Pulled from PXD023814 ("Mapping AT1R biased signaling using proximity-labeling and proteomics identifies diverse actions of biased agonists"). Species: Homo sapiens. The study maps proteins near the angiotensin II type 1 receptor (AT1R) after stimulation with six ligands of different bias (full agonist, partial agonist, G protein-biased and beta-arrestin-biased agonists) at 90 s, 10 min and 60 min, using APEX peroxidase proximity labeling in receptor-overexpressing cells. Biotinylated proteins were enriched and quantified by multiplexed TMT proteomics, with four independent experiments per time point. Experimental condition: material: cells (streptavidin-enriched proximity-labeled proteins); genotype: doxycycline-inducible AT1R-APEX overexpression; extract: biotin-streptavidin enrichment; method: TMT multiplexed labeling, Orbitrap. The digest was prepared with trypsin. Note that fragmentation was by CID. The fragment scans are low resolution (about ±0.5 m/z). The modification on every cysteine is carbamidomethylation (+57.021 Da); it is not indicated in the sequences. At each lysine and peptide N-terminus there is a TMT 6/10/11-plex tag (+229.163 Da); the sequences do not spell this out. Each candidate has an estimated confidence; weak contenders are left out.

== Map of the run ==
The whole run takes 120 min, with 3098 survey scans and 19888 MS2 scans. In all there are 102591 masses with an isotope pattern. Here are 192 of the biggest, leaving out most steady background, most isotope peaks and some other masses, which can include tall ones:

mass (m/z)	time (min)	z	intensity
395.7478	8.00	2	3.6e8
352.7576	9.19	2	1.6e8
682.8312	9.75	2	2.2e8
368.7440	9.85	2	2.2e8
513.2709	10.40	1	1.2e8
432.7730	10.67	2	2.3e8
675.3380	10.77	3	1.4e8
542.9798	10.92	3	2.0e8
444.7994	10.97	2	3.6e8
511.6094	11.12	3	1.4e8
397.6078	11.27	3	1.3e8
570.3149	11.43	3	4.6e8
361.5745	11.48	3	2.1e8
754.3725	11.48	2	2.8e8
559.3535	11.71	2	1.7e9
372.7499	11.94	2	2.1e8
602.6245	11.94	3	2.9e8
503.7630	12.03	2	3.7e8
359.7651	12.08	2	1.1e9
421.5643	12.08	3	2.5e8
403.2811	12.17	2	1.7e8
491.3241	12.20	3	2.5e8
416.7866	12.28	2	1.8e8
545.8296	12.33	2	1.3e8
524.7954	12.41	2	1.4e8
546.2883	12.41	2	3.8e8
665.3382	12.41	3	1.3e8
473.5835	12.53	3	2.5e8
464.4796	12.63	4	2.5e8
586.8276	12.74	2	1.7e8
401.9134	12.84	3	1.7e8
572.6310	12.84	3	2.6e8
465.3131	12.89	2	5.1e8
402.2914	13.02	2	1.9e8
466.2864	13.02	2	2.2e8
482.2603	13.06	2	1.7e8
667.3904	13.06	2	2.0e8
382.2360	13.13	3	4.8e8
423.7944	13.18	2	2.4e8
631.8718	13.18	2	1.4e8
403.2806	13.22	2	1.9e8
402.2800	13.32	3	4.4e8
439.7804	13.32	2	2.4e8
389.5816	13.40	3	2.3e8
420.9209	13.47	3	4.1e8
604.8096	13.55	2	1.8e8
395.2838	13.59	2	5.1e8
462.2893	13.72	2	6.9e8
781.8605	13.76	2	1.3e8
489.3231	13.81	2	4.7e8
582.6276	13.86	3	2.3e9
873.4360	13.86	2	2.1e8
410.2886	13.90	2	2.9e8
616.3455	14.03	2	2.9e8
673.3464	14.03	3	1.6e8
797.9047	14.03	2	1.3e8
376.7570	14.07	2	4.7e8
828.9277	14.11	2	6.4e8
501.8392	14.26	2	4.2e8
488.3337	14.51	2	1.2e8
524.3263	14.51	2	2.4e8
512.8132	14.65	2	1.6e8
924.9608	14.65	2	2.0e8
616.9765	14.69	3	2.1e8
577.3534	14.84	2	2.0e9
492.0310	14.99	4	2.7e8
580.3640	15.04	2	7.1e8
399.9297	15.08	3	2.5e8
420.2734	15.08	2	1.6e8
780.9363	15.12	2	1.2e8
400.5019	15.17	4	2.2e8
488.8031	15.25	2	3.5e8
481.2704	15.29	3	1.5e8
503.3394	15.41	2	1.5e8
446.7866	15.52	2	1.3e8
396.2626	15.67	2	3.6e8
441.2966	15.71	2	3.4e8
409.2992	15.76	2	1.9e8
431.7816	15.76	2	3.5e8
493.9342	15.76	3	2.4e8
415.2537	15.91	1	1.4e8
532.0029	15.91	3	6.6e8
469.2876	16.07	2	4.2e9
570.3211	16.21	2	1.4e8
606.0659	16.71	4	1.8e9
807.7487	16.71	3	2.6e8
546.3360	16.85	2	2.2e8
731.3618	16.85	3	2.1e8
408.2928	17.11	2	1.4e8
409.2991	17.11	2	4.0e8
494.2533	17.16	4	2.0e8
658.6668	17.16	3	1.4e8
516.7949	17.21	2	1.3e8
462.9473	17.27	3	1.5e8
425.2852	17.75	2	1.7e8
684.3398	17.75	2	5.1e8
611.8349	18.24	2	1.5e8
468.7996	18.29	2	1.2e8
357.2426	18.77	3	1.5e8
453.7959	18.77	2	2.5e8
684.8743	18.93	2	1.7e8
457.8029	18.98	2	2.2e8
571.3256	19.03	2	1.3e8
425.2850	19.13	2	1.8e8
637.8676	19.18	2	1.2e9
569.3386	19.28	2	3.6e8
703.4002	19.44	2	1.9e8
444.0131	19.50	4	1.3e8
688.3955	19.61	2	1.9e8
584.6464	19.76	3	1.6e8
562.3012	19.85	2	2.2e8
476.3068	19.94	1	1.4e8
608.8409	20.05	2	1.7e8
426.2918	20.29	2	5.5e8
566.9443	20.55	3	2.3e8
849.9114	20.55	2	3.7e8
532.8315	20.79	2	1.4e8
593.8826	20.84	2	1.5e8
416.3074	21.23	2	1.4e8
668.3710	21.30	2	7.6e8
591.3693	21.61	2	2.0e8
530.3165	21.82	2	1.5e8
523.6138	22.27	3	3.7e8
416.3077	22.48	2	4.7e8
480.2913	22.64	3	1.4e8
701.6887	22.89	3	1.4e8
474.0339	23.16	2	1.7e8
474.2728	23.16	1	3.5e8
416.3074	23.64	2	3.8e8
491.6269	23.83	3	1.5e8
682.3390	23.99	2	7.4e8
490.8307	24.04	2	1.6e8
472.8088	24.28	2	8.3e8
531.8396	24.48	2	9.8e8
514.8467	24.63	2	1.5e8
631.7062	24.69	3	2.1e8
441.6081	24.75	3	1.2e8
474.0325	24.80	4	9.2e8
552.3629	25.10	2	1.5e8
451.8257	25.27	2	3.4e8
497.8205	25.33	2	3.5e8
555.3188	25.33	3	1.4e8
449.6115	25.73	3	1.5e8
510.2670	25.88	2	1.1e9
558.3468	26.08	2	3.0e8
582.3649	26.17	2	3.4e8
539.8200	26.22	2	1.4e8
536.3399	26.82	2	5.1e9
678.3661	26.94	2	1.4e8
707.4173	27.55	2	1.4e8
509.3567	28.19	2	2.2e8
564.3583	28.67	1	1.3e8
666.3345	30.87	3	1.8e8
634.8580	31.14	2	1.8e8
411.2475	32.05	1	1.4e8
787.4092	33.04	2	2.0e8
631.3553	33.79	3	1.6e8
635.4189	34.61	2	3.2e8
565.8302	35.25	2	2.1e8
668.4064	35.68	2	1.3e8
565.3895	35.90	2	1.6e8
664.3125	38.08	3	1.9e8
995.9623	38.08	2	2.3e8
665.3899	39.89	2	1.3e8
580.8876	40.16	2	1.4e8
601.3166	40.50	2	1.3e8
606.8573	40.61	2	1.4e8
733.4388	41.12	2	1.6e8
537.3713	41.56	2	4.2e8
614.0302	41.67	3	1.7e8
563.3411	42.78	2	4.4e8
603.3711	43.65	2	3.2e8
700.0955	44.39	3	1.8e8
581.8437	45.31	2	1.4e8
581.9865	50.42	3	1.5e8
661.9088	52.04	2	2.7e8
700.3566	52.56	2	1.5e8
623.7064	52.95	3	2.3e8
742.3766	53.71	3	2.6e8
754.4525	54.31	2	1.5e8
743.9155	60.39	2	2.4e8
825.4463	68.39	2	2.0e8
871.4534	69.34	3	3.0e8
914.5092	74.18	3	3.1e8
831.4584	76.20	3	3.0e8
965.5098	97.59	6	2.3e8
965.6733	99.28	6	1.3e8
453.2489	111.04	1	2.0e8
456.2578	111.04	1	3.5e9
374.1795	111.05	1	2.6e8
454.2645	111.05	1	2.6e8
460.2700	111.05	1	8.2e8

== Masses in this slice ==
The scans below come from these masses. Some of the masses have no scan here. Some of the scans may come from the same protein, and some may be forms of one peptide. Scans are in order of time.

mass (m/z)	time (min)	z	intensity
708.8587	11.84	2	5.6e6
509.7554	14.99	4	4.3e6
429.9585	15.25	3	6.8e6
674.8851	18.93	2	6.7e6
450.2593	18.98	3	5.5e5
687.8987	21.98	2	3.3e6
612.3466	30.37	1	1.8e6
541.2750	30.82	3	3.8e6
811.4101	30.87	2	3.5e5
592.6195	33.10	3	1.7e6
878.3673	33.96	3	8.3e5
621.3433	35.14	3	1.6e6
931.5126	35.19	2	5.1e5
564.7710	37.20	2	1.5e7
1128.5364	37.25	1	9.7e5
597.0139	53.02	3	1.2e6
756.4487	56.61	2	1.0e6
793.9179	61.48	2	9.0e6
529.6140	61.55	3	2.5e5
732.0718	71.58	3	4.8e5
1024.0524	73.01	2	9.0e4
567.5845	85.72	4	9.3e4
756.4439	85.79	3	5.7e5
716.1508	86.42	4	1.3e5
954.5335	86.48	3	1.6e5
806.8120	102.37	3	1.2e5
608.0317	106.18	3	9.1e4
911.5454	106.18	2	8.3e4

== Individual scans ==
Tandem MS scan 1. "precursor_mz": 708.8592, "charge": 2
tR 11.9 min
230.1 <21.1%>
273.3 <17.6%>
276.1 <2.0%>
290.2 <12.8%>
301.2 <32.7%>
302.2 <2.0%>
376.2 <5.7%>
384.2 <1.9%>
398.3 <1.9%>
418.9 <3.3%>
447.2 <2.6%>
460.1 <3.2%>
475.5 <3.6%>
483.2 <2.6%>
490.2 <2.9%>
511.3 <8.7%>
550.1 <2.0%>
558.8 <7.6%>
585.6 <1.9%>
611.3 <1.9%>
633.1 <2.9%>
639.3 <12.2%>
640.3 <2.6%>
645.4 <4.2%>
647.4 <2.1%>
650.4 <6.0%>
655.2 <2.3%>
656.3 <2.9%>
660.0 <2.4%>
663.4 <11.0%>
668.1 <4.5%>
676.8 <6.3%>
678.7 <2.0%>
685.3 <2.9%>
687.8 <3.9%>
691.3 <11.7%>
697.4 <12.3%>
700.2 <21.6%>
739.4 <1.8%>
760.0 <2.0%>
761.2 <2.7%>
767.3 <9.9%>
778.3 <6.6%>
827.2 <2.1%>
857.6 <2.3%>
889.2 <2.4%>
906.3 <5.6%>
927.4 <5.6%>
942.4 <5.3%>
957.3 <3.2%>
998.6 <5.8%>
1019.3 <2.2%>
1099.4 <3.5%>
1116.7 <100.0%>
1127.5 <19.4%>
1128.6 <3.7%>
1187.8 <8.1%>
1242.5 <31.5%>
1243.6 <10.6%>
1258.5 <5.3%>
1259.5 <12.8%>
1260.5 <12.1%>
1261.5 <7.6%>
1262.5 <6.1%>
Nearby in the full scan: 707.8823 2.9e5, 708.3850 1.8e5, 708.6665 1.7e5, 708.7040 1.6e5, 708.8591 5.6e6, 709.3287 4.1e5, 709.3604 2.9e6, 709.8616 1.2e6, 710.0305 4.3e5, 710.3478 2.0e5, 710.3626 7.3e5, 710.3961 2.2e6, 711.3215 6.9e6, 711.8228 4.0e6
Interpretation: APLQQCAEDR (confident, 99%)
Labelled peaks:
a1 273.3
y2 290.2
b1 301.2
b2 398.3
a3 483.2
y4 490.2
b3 511.3
y9 2+ 558.8
y5-NH3 633.1
b4 639.3
b4 M+1 640.3
y5 650.4
precursor-H2O 2+ 700.2
y6-NH3 761.2
b5 767.3
y6 778.3
y7 906.3
b6 927.4
b7 998.6
y8 1019.3
y9 1116.7
b8 1127.5
b8 M+1 1128.6
b9 1242.5
b9 M+1 1243.6

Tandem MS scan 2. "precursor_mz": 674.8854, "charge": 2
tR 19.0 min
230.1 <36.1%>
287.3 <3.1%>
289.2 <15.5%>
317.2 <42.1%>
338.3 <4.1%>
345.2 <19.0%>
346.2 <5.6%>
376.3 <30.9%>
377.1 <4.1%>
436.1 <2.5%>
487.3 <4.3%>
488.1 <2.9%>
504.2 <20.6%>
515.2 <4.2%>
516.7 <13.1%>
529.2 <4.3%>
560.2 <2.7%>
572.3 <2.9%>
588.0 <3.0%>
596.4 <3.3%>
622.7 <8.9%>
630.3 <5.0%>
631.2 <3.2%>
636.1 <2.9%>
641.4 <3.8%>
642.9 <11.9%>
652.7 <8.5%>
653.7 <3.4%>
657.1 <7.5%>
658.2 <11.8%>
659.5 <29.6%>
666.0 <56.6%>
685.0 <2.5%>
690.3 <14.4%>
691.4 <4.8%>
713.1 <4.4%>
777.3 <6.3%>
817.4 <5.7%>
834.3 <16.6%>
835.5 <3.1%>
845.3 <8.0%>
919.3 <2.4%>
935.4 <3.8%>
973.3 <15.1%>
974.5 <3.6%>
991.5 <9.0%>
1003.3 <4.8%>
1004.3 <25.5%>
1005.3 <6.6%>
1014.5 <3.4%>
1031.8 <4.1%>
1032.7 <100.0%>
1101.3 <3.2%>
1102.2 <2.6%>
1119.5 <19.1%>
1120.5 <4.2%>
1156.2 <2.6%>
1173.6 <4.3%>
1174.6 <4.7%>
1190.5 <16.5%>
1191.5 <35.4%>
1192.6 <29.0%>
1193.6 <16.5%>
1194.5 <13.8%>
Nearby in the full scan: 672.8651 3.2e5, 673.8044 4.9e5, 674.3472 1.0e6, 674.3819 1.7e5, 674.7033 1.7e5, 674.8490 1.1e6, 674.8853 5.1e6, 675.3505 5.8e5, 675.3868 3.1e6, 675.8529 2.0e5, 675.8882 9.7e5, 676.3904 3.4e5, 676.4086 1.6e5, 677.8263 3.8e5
Interpretation: SPTGSWQK (confident, 99%)
Labelled peaks:
a1 289.2
b1 317.2
y1 376.3
y1 M+1 377.1
y2 504.2
b3 515.2
y7 2+ 516.7
b4 572.3
b5-H2O 641.4
b5 659.5
precursor-H2O 2+ 666.0
y3 690.3
y3 M+1 691.4
y4 777.3
y5 834.3
b6 845.3
y6 935.4
b7 973.3
b7 M+1 974.5
y7-H2O 1014.5
y7 1032.7

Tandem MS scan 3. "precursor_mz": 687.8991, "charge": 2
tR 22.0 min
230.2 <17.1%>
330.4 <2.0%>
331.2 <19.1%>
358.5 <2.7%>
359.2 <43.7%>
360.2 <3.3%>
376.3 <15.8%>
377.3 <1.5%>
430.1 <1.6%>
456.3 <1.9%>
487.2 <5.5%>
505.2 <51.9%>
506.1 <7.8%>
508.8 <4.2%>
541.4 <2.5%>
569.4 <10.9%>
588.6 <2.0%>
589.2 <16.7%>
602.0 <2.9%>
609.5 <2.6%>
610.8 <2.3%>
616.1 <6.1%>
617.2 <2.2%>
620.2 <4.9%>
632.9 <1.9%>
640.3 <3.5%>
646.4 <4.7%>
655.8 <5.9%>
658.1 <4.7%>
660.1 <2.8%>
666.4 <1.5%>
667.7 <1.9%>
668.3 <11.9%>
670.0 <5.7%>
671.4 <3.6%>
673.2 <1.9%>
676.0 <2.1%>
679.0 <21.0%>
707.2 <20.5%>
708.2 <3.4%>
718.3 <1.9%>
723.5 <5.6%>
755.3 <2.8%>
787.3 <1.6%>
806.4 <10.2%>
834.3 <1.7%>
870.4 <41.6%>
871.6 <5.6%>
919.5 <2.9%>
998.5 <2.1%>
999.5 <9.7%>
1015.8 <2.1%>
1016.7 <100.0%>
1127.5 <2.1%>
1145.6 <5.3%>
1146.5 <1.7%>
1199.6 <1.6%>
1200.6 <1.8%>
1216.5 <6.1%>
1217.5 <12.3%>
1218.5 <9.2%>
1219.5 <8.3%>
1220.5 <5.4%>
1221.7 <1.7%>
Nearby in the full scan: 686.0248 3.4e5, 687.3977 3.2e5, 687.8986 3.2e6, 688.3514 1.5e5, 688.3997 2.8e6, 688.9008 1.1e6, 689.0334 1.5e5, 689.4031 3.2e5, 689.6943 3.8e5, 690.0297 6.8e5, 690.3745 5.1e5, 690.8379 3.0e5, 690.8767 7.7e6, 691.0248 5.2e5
Interpretation: EPLVSDEK (confident, 99%)
Labelled peaks:
a1 331.2
b1 359.2
b1 M+1 360.2
y1 376.3
y1 M+1 377.3
y2-H2O 487.2
y2 505.2
y2 M+1 506.1
y7 2+ 508.8
a3 541.4
b3 569.4
y3 620.2
b4 668.3
precursor-H2O 2+ 679.0
y4 707.2
y4 M+1 708.2
b5 755.3
y5 806.4
b6 870.4
y6 919.5
y7-H2O 998.5
b7 999.5
y7 1016.7

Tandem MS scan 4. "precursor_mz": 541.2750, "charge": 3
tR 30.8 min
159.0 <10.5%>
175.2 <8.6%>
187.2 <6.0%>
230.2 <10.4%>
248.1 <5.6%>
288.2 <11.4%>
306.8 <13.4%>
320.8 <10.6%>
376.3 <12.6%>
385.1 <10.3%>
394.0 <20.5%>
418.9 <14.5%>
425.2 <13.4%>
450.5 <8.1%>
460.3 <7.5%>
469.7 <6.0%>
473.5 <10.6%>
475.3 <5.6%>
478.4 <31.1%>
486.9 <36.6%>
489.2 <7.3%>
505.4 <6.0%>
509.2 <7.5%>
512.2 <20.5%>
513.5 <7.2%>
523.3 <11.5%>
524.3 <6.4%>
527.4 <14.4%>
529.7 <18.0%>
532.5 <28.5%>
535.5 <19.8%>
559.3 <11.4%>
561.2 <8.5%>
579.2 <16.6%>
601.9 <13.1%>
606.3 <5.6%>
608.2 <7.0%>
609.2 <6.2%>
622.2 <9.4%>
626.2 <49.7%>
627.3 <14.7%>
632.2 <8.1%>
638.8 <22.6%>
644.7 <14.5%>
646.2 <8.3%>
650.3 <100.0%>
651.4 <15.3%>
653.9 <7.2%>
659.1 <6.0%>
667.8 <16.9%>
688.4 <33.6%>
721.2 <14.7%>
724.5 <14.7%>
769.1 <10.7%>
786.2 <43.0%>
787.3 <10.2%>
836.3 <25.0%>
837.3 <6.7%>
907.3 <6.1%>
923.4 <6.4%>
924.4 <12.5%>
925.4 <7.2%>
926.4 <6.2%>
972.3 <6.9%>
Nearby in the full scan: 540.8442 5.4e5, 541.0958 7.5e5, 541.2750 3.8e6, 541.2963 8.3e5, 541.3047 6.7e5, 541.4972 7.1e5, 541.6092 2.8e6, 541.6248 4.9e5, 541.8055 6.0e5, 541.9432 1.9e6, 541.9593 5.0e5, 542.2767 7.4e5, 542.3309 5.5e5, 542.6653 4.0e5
Interpretation: TFTAWCNSHLR (confident, 99%)
Labelled peaks:
imm W 159.0
y2 288.2
b5 2+ 418.9
y3 425.2
y7 2+ 486.9
y4 512.2
precursor-H2O 3+ 535.5
b3-H2O 561.2
b3 579.2
y5-H2O 608.2
y5 626.2
y5 M+1 627.3
b4-H2O 632.2
y10 2+ 646.2
b4 650.3
b4 M+1 651.4
b9 2+ 667.8
b10 2+ 724.5
y6 786.2
y6 M+1 787.3
b5 836.3
b5 M+1 837.3
y7 972.3

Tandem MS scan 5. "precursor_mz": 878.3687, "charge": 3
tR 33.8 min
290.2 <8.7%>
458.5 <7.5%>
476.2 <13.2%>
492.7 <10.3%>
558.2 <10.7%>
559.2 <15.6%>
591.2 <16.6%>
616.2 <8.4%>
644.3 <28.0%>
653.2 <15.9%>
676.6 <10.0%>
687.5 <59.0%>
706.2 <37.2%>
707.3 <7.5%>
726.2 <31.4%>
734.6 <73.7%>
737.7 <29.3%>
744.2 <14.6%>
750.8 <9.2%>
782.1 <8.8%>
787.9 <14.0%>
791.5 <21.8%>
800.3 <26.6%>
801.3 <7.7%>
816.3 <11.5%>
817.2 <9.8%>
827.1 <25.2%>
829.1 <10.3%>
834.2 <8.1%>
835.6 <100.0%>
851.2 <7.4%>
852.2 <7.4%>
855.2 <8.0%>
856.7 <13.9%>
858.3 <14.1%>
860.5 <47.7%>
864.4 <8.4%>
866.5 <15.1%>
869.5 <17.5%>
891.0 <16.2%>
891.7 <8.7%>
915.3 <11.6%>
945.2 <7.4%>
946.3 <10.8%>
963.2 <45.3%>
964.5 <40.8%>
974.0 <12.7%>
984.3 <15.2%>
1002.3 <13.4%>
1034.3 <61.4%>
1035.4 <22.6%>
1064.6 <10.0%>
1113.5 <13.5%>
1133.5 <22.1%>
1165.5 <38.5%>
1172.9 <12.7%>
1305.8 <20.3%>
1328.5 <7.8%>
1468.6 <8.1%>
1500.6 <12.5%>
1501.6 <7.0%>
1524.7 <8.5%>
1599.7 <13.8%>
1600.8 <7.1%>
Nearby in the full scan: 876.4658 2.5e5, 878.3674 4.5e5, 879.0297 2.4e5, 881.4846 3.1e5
Interpretation: SAGNGAGGGGSMGDYMAQEDDWDR (confident, 99%)
Labelled peaks:
y2 290.2
b10 2+ 458.5
y3 476.2
b12-H2O 2+ 558.2
b4 559.2
y4 591.2
b5 616.2
b14-H2O 2+ 644.3
b14 2+ 653.2
b6 687.5
y5 706.2
y5 M+1 707.3
b15-H2O 2+ or b7-H2O 726.2
b15 2+ 734.6
b7 744.2
y12 2+ 750.8
b16-H2O 2+ 791.5
b16 2+ 800.3
y13 2+ 816.3
b17-H2O 2+ 827.1
b17 2+ or y6 835.6
b9 858.3
b18-H2O 2+ 891.0
b10 915.3
y7-NH3 946.3
y7 963.2
b19 2+ 964.5
y18 2+ 974.0
b11-H2O 984.3
b11 1002.3
y8 1034.3
y8 M+1 1035.4
b12 1133.5
y9 1165.5
b22 2+ 1172.9
y10 1328.5
b15 1468.6
y12 1500.6
y12 M+1 1501.6
b16 1599.7
b16 M+1 1600.8

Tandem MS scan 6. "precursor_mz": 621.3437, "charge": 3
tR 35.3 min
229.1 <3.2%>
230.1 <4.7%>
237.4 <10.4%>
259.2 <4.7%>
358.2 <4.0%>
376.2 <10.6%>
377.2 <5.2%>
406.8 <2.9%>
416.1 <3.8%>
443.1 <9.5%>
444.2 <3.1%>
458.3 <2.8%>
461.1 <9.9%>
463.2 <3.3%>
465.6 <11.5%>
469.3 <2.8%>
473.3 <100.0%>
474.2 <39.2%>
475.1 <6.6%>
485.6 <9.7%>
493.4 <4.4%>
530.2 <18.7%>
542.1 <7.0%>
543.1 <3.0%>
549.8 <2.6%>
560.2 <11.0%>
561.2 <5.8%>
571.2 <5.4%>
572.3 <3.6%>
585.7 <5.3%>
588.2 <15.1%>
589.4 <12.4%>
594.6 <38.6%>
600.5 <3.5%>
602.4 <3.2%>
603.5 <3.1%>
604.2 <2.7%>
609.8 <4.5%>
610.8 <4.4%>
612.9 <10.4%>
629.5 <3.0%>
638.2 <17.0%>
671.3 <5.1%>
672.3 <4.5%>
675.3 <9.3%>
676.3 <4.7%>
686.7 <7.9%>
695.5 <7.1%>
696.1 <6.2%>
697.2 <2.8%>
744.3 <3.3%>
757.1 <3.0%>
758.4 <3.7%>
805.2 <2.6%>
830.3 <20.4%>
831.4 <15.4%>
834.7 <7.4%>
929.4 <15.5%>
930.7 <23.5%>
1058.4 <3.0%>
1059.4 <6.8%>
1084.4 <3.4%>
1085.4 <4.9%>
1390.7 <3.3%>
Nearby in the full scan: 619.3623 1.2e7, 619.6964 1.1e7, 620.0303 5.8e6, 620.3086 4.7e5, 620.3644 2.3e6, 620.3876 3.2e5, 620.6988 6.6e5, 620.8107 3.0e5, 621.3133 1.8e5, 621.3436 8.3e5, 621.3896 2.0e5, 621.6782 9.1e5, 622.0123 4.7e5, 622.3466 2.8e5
Interpretation: ALSETVVEESDPK (confident, 99%)
Labelled peaks:
y2 2+ 237.4
y1-H2O 358.2
y1 376.2
b6-H2O 2+ 406.8
b7 2+ 465.6
y2 473.3
y2 M+1 474.2
b8 2+ 530.2
y3-NH3 571.2
y3 588.2
b9 2+ 594.6
b10 2+ 638.2
y4 675.3
y4 M+1 676.3
b11 2+ 695.5
b6 830.3
b7 929.4
b8 1058.4

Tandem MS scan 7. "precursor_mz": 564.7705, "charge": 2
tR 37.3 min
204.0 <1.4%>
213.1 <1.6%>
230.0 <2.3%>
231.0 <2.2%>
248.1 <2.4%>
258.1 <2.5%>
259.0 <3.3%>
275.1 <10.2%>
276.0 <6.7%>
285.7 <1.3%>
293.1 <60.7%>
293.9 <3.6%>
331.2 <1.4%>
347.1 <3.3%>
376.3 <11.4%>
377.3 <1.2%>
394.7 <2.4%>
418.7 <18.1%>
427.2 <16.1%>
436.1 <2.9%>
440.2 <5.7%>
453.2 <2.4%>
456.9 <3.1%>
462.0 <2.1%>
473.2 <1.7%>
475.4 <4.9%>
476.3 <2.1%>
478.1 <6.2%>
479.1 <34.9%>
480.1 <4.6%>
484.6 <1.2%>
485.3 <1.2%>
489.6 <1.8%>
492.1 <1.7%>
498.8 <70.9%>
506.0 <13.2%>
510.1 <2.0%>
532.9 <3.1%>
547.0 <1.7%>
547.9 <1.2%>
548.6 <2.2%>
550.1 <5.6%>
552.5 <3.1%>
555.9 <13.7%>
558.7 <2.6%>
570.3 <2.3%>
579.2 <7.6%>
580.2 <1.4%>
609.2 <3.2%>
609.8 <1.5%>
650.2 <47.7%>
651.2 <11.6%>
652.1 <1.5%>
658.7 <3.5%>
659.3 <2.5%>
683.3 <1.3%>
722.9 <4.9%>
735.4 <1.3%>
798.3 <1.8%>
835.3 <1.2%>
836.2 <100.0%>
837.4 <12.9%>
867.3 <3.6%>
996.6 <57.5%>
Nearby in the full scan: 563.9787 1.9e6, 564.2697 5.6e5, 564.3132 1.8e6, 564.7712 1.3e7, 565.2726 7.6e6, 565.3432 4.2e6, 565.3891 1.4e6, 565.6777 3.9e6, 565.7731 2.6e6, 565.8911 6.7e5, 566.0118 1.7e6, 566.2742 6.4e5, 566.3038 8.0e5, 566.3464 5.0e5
Relative to scan 4, the neutral mass is about 493.28 Da lighter. The peaks in common include scan 4's b3, b4 and b5. Shifted by that mass: that scan's y6 to 293.1 (y2 here), y7 to 479.1 (y3 here).
Interpretation: TFTAWCN (confident, 99%)
Labelled peaks:
y2-H2O 275.1
y2 293.1
y3-NH3 462.0
b2 478.1
y3 479.1
y3 M+1 480.1
y4 550.1
precursor-H2O 2+ 555.9
b3 579.2
b3 M+1 580.2
b4 650.2
b5 836.2
b5 M+1 837.4
b6 996.6

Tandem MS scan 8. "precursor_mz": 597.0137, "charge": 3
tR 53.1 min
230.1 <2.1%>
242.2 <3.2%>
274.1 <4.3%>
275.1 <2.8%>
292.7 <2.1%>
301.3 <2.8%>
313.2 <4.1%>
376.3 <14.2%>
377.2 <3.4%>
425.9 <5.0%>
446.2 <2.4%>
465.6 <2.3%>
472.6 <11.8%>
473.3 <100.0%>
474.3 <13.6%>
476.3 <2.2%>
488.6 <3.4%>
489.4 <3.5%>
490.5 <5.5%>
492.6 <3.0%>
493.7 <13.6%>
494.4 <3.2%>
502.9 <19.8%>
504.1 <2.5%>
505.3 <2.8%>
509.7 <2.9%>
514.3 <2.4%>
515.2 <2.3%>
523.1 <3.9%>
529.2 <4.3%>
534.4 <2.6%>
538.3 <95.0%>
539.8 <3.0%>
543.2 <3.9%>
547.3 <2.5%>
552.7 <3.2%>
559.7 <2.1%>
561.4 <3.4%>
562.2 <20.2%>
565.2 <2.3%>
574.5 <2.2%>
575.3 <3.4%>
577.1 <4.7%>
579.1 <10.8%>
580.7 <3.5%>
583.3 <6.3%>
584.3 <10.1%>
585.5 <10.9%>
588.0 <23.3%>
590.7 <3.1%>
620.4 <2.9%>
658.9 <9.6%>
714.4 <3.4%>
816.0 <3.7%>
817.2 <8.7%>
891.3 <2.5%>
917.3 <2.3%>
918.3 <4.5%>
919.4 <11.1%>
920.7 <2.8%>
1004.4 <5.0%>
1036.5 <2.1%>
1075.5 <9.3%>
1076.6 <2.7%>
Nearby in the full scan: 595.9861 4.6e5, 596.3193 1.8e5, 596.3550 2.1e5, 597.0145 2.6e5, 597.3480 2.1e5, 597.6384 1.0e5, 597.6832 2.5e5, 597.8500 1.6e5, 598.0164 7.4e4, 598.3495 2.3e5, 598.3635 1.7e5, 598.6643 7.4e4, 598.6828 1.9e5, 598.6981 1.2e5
Interpretation: MSIQDSLALQPK (confident, 99%)
Labelled peaks:
y1 376.3
y1 M+1 377.2
y2 473.3
y2 M+1 474.3
y7 2+ or b7-H2O 2+ 493.7
b7 2+ 502.9
b8 2+ 538.3
b3 561.4
y3-NH3 584.3
b10 2+ 658.9
y4 714.4
b6 891.3
b7 1004.4
b8 1075.5
b8 M+1 1076.6

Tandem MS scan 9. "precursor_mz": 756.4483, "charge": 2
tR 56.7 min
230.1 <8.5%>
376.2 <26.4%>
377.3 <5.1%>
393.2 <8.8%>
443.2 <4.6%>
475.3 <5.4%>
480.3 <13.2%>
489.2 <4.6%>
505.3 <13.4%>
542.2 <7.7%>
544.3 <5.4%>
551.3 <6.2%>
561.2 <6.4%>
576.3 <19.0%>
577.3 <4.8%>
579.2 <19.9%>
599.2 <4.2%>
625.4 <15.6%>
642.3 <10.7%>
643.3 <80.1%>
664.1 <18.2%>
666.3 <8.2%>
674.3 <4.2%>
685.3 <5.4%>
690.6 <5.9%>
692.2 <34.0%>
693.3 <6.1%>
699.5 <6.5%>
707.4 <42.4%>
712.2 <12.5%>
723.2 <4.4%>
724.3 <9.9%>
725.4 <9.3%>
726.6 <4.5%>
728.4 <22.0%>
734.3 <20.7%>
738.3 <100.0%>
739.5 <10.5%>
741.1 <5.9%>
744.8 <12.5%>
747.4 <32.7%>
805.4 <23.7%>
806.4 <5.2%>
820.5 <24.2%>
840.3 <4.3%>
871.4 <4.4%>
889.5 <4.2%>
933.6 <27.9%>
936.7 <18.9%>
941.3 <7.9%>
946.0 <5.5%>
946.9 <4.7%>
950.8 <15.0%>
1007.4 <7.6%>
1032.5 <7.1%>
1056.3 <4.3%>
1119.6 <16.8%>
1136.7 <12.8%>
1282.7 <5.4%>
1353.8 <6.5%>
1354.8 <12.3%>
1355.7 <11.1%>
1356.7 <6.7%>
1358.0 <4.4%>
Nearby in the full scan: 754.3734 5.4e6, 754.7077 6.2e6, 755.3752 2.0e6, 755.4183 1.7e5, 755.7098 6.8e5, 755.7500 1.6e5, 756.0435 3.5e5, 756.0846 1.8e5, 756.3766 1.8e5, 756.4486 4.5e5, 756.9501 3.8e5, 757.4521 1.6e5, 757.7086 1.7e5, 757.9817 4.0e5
Interpretation: YSVLIMAEK (confident, 99%)
Labelled peaks:
y1 376.2
y1 M+1 377.3
b1 393.2
b2 480.3
y2 505.3
b3-H2O 561.2
y3 576.3
y3 M+1 577.3
b3 579.2
b4-H2O 674.3
b4 692.2
b4 M+1 693.3
y4 707.4
precursor-H2O 2+ 747.4
b5 805.4
b5 M+1 806.4
y5 820.5
y6 933.6
y7 1032.5
y8 1119.6
b8 1136.7

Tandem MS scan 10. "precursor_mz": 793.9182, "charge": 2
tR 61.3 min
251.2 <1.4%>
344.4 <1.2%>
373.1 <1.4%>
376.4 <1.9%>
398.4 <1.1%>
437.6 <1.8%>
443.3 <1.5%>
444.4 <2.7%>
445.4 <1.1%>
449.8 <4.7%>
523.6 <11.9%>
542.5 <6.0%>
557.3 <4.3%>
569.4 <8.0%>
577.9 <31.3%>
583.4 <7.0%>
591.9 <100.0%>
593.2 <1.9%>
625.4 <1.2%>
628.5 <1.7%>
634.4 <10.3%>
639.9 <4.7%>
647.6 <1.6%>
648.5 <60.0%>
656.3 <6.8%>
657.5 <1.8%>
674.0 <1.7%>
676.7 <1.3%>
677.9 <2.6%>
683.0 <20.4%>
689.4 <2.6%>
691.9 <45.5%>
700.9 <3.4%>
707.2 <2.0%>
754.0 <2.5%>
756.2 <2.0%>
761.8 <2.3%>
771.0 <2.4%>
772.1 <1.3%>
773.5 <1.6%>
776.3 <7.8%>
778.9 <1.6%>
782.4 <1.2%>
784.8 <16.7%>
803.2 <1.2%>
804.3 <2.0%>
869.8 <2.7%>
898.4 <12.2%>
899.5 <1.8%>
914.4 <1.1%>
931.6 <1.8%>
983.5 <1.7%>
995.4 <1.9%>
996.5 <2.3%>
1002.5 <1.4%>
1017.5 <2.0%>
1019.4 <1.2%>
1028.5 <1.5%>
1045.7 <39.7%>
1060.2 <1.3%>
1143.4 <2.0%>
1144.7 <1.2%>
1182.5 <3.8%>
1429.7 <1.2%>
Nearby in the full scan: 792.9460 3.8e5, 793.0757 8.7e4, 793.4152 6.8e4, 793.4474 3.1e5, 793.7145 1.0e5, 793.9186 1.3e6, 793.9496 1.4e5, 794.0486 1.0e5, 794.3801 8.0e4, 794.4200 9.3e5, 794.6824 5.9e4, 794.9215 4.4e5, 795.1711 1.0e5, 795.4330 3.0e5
Interpretation: NVNVQNFHISW (confident, 99%)
Labelled peaks:
y4 542.5
b3 557.3
b8 2+ 591.9
b9 2+ 648.5
b4 656.3
b4 M+1 657.5
b10-H2O 2+ 683.0
y5 689.4
b10 2+ 691.9
precursor-H2O 2+ 784.8
b6 898.4
b6 M+1 899.5
a7 1017.5
b7 1045.7
b8 1182.5

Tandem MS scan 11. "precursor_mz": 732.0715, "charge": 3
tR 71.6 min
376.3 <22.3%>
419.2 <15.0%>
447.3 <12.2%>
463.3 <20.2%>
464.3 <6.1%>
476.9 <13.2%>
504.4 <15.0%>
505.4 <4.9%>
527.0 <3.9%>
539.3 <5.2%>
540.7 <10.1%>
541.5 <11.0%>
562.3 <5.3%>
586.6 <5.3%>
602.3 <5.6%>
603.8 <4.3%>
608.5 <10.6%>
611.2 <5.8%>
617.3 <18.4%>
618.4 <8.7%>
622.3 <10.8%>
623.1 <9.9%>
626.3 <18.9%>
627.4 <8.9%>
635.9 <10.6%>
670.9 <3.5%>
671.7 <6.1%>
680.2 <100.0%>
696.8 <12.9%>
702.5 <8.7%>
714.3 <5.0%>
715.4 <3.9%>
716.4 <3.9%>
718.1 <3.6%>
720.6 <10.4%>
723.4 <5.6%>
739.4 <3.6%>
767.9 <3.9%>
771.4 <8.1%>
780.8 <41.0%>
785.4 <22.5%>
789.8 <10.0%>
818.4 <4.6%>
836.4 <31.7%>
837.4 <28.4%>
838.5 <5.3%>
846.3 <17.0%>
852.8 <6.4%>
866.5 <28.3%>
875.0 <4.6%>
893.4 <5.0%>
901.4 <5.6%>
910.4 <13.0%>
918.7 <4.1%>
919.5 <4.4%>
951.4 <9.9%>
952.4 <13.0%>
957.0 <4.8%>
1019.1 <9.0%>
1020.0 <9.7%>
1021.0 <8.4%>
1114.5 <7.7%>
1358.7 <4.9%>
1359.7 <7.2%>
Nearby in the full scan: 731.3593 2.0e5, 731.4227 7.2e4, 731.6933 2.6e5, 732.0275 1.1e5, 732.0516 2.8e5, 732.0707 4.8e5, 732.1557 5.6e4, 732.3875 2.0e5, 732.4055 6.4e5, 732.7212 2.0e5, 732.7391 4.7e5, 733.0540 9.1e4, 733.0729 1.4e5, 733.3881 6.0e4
Interpretation: MLHLIDQYDPLYSK (confident, 99%)
Labelled peaks:
y1 376.3
b5 2+ or y5 2+ 419.2
y2 463.3
y2 M+1 464.3
b6 2+ 476.9
b7 2+ 540.7
b3 611.2
b8 2+ or y8 2+ 622.3
y3 626.3
y3 M+1 627.4
b9 2+ 680.2
y4 739.4
b11 2+ 785.4
y5-H2O 818.4
y5 836.4
b12 2+ 866.5
b13 2+ 910.4
y6 951.4
b6 952.4
y7 1114.5
b9 1358.7

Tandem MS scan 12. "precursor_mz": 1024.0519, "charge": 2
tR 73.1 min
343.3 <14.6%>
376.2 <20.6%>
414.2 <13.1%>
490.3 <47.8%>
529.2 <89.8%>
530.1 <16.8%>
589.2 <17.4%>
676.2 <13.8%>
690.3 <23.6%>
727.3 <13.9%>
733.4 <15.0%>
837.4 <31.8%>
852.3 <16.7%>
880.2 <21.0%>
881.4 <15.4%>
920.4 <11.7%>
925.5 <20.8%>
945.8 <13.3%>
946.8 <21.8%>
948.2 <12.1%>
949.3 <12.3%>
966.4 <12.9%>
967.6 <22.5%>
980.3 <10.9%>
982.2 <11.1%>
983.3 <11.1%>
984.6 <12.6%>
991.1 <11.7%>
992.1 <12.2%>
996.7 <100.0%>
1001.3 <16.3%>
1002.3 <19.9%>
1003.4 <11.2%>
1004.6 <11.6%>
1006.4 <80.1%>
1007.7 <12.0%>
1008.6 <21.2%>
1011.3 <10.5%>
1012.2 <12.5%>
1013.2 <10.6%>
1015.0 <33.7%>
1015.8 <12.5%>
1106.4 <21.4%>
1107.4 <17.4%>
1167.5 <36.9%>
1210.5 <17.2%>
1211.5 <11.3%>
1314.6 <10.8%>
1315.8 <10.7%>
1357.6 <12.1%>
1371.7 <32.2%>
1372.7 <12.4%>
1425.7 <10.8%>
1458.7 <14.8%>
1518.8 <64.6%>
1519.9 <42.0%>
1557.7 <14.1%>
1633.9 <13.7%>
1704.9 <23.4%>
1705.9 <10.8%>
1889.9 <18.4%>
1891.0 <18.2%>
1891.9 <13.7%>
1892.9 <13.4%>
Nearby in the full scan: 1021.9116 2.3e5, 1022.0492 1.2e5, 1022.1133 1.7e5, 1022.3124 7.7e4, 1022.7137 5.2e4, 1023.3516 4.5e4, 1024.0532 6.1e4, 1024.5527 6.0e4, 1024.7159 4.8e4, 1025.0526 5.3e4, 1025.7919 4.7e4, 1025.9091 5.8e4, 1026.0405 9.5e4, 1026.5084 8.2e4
Interpretation: IADFGFSNEFTVGGK (confident, 99%)
Labelled peaks:
b1 343.3
y1 376.2
b2 414.2
y3 490.3
b3 529.2
b3 M+1 530.1
y4 589.2
b4 676.2
y5 690.3
b5 733.4
y6 837.4
a6 852.3
b7-H2O or y7-NH3 949.3
y7 966.4
precursor-H2O 2+ 1015.0
y9 1167.5
b9 1210.5
b9 M+1 1211.5
y10 1314.6
b10 1357.6
y11 1371.7
y11 M+1 1372.7
b11 1458.7
y12 1518.8
y12 M+1 1519.9
b12 1557.7
y13 1633.9
y14 1704.9
y14 M+1 1705.9

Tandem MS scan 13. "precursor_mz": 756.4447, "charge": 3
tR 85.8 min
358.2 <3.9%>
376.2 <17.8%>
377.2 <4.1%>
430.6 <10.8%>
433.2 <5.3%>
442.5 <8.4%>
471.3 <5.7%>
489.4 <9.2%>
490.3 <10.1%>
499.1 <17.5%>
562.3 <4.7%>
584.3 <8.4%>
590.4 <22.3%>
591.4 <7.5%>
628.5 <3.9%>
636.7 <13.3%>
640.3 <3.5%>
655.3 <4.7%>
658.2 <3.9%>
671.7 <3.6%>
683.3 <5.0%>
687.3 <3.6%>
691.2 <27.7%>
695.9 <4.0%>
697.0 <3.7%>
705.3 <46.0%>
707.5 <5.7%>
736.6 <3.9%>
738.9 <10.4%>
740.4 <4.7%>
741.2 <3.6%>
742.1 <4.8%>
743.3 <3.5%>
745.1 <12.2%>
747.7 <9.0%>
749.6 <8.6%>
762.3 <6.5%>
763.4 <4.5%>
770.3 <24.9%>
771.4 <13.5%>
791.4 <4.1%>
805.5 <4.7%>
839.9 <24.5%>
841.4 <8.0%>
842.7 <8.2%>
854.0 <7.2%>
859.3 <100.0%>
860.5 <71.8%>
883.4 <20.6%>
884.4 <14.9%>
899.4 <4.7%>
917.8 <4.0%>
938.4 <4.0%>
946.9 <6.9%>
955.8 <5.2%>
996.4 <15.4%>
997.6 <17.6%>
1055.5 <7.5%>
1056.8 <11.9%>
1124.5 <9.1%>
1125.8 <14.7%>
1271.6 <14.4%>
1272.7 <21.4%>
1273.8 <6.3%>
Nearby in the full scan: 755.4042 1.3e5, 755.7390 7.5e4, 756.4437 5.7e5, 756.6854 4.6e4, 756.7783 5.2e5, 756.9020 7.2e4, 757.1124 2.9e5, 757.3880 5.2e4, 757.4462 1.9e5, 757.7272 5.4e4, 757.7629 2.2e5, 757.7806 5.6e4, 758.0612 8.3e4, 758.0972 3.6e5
Interpretation: QLLADIIQFHPGDTLK (confident, 99%)
Labelled peaks:
y1 376.2
y1 M+1 377.2
b3 584.3
y3 590.4
y3 M+1 591.4
y9 2+ or b9 2+ 636.7
b4 655.3
y4-H2O 687.3
b10-H2O 2+ 695.9
y4 705.3
y11-H2O 2+ 740.4
y11 2+ 749.6
y5 762.3
b5 770.3
b5 M+1 771.4
b13 2+ 839.9
y6-H2O 841.4
y13 2+ 842.7
y6 859.3
b6 883.4
b6 M+1 884.4
y7 996.4
b8 1124.5
b9 or y9 1271.6

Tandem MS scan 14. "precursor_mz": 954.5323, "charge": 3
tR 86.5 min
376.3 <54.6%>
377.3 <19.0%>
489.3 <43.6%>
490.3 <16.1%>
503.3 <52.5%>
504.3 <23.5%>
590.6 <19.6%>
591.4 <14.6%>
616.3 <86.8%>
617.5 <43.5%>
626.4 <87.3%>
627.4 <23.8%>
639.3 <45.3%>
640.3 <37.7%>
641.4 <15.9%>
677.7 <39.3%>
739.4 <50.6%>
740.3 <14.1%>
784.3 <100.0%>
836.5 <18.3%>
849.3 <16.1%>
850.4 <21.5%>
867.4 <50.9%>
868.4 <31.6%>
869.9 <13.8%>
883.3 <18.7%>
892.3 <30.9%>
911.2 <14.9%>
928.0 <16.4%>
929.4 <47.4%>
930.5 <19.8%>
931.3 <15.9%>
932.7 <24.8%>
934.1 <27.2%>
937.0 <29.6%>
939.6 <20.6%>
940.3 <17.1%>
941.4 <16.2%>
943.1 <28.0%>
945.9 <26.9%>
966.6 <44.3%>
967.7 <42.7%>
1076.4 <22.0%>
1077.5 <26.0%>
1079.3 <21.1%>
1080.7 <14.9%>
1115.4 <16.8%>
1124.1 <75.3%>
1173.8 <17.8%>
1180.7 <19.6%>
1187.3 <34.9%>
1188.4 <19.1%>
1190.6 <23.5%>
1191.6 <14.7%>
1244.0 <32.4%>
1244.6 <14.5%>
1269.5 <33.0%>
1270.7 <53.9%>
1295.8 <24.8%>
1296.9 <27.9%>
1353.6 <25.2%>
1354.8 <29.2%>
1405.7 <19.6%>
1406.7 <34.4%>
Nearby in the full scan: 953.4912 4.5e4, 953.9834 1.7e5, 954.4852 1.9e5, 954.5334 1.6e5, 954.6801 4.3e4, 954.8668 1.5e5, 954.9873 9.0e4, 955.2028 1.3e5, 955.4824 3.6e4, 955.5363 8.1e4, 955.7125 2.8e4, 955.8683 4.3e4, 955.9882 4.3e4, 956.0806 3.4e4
Interpretation: ATTLPTDFNYNVDTLVQLHLK (confident, 99%)
Labelled peaks:
y1 376.3
y1 M+1 377.3
y2 489.3
y2 M+1 490.3
b3 503.3
b3 M+1 504.3
b4 616.3
b4 M+1 617.5
y3 626.4
y3 M+1 627.4
b10 2+ 677.7
y4 739.4
y4 M+1 740.3
b12 2+ 784.3
y12 2+ 836.5
y5-NH3 850.4
y5 867.4
y5 M+1 868.4
b14 2+ 892.3
b7 929.4
b7 M+1 930.5
b15-H2O 2+ 939.6
y6 966.6
b8 1076.4
y17 2+ 1124.1
y8 1180.7
b19 2+ 1187.3
b9 1190.6
b9 M+1 1191.6
b20 2+ 1244.0
y9 1295.8
b10 1353.6

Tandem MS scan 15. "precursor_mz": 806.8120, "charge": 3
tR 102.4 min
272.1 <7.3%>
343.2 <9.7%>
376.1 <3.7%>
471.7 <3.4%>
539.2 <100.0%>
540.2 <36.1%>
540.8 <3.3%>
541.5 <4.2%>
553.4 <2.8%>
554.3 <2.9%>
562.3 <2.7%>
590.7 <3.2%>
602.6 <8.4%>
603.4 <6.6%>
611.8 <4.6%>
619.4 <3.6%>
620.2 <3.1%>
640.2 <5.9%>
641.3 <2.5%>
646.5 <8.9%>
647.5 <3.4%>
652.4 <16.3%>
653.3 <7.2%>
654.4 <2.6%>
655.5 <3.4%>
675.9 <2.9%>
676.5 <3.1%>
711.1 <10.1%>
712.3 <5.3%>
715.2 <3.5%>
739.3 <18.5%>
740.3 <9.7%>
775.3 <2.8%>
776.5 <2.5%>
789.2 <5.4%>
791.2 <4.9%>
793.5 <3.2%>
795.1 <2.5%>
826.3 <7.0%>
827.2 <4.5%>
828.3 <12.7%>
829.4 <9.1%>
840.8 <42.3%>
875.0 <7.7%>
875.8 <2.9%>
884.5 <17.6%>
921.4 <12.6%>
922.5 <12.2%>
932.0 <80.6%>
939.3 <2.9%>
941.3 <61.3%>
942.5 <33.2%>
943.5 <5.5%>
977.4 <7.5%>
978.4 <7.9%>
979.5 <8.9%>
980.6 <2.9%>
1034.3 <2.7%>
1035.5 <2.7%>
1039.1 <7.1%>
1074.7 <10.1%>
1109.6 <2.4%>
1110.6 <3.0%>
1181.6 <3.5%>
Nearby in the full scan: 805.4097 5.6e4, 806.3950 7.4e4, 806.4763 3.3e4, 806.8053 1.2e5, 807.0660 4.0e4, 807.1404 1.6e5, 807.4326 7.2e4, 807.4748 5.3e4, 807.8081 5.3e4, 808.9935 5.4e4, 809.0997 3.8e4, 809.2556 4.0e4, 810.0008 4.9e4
Interpretation: TLSALLLPAAGLDDVSLPVAPR (confident, 99%)
Labelled peaks:
y2 272.1
y3 343.2
y5 539.2
y5 M+1 540.2
b11 2+ 619.4
y13-H2O 2+ 646.5
y6 652.4
y6 M+1 653.3
y13 2+ 655.5
b12 2+ 675.9
y7 739.3
y7 M+1 740.3
b6 828.3
b15 2+ 840.8
b16 2+ 884.5
b17-H2O 2+ 932.0
y20-NH3 2+ or y20-H2O 2+ 979.5
b9 1109.6
y11 1181.6

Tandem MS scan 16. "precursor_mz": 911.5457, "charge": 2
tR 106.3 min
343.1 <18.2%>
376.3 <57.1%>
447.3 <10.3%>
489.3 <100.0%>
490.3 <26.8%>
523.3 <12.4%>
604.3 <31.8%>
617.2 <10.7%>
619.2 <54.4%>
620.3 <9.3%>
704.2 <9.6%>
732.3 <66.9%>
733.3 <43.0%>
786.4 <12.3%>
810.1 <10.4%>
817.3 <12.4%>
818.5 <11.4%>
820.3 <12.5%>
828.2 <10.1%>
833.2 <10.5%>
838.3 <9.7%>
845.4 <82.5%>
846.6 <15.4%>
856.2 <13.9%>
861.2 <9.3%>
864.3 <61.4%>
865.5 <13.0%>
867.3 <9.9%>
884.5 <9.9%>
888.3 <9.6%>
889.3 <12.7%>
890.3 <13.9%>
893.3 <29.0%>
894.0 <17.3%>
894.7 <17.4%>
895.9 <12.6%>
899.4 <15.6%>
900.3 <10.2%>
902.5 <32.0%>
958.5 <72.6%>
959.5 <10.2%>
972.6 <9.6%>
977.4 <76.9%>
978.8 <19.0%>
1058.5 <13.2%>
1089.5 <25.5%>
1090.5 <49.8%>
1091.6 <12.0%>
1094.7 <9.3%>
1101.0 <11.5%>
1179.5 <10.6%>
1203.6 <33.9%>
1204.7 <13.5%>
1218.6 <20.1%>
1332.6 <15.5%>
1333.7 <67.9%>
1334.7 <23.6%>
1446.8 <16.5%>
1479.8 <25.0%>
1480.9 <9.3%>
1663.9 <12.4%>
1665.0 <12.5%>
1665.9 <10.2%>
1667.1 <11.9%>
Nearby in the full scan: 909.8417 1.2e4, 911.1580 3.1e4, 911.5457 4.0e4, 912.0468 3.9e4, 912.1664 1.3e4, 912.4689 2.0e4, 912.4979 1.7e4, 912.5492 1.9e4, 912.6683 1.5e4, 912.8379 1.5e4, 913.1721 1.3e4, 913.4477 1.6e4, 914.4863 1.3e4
Interpretation: LFELILMEDIK (confident, 99%)
Labelled peaks:
b1 343.1
y1 376.3
y2 or y6 2+ 489.3
y3 604.3
b3 619.2
b3 M+1 620.3
b4 732.3
b5 845.4
b5 M+1 846.6
y5 864.3
y5 M+1 865.5
precursor-H2O 2+ 902.5
b6 958.5
y6 977.4
b7 1089.5
y7 1090.5
y7 M+1 1091.6
y8 1203.6
y8 M+1 1204.7
b8 1218.6
y9 1332.6
b9 1333.7
b9 M+1 1334.7
b10 1446.8
y10 1479.8
y10 M+1 1480.9

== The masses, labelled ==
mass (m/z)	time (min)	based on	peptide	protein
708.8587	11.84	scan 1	APLQQCAEDR	NCAPH
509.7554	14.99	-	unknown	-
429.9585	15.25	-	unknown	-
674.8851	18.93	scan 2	SPTGSWQK	PTGFRN
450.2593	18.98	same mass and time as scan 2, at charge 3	SPTGSWQK	PTGFRN
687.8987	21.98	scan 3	EPLVSDEK	TTK
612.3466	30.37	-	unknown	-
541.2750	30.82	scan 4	TFTAWCNSHLR	ACTN4 (or a close relative)
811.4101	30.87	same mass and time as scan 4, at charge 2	TFTAWCNSHLR	ACTN4 (or a close relative)
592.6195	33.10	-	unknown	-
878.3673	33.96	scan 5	SAGNGAGGGGSMGDYMAQEDDWDR	ACTN4
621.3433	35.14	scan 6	ALSETVVEESDPK	LRRC8A
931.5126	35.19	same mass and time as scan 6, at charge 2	ALSETVVEESDPK	LRRC8A
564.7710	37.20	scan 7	TFTAWCN	ACTN4 (or a close relative)
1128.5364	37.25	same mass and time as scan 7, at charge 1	TFTAWCN	ACTN4 (or a close relative)
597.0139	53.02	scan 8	MSIQDSLALQPK	PHLDB2
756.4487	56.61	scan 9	YSVLIMAEK	PTGFRN
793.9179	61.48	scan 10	NVNVQNFHISW	ACTN4
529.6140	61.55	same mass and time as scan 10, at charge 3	NVNVQNFHISW	ACTN4
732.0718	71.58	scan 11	MLHLIDQYDPLYSK	LRRC8A
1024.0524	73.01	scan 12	IADFGFSNEFTVGGK	MARK3
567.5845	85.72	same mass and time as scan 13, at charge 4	QLLADIIQFHPGDTLK	IQGAP3
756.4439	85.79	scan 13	QLLADIIQFHPGDTLK	IQGAP3
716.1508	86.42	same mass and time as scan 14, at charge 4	ATTLPTDFNYNVDTLVQLHLK	NCAPH
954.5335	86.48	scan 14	ATTLPTDFNYNVDTLVQLHLK	NCAPH
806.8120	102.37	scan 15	TLSALLLPAAGLDDVSLPVAPR	IQGAP3
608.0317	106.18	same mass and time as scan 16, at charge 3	LFELILMEDIK	AKT3
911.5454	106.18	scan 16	LFELILMEDIK	AKT3

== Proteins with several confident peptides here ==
- Scans 1 and 14: 2 peptides of Condensin complex subunit 2 (NCAPH, Q15003). These scans cover residues 304-313 and 505-525 of its 741 residues.
- Scans 2 and 9: 2 peptides of Prostaglandin F2 receptor negative regulator (PTGFRN, Q9P2B2). These scans cover residues 583-591 and 801-808 of its 879 residues.
- Scans 4, 5, 7 and 10: 4 peptides of Alpha-actinin-4 (ACTN4, O43707). These scans cover residues 17-40, 55-65 and 182-192 of its 911 residues. 2 of the peptides could also come from a close relative.
- Scans 6 and 11: 2 peptides of Volume-regulated anion channel subunit LRRC8A (LRRC8A, Q8IWT6). These scans cover residues 172-184 and 375-388 of its 810 residues.
- Scans 13 and 15: 2 peptides of Ras GTPase-activating-like protein IQGAP3 (IQGAP3, Q86VI3). These scans cover residues 543-564 and 1371-1386 of its 1631 residues.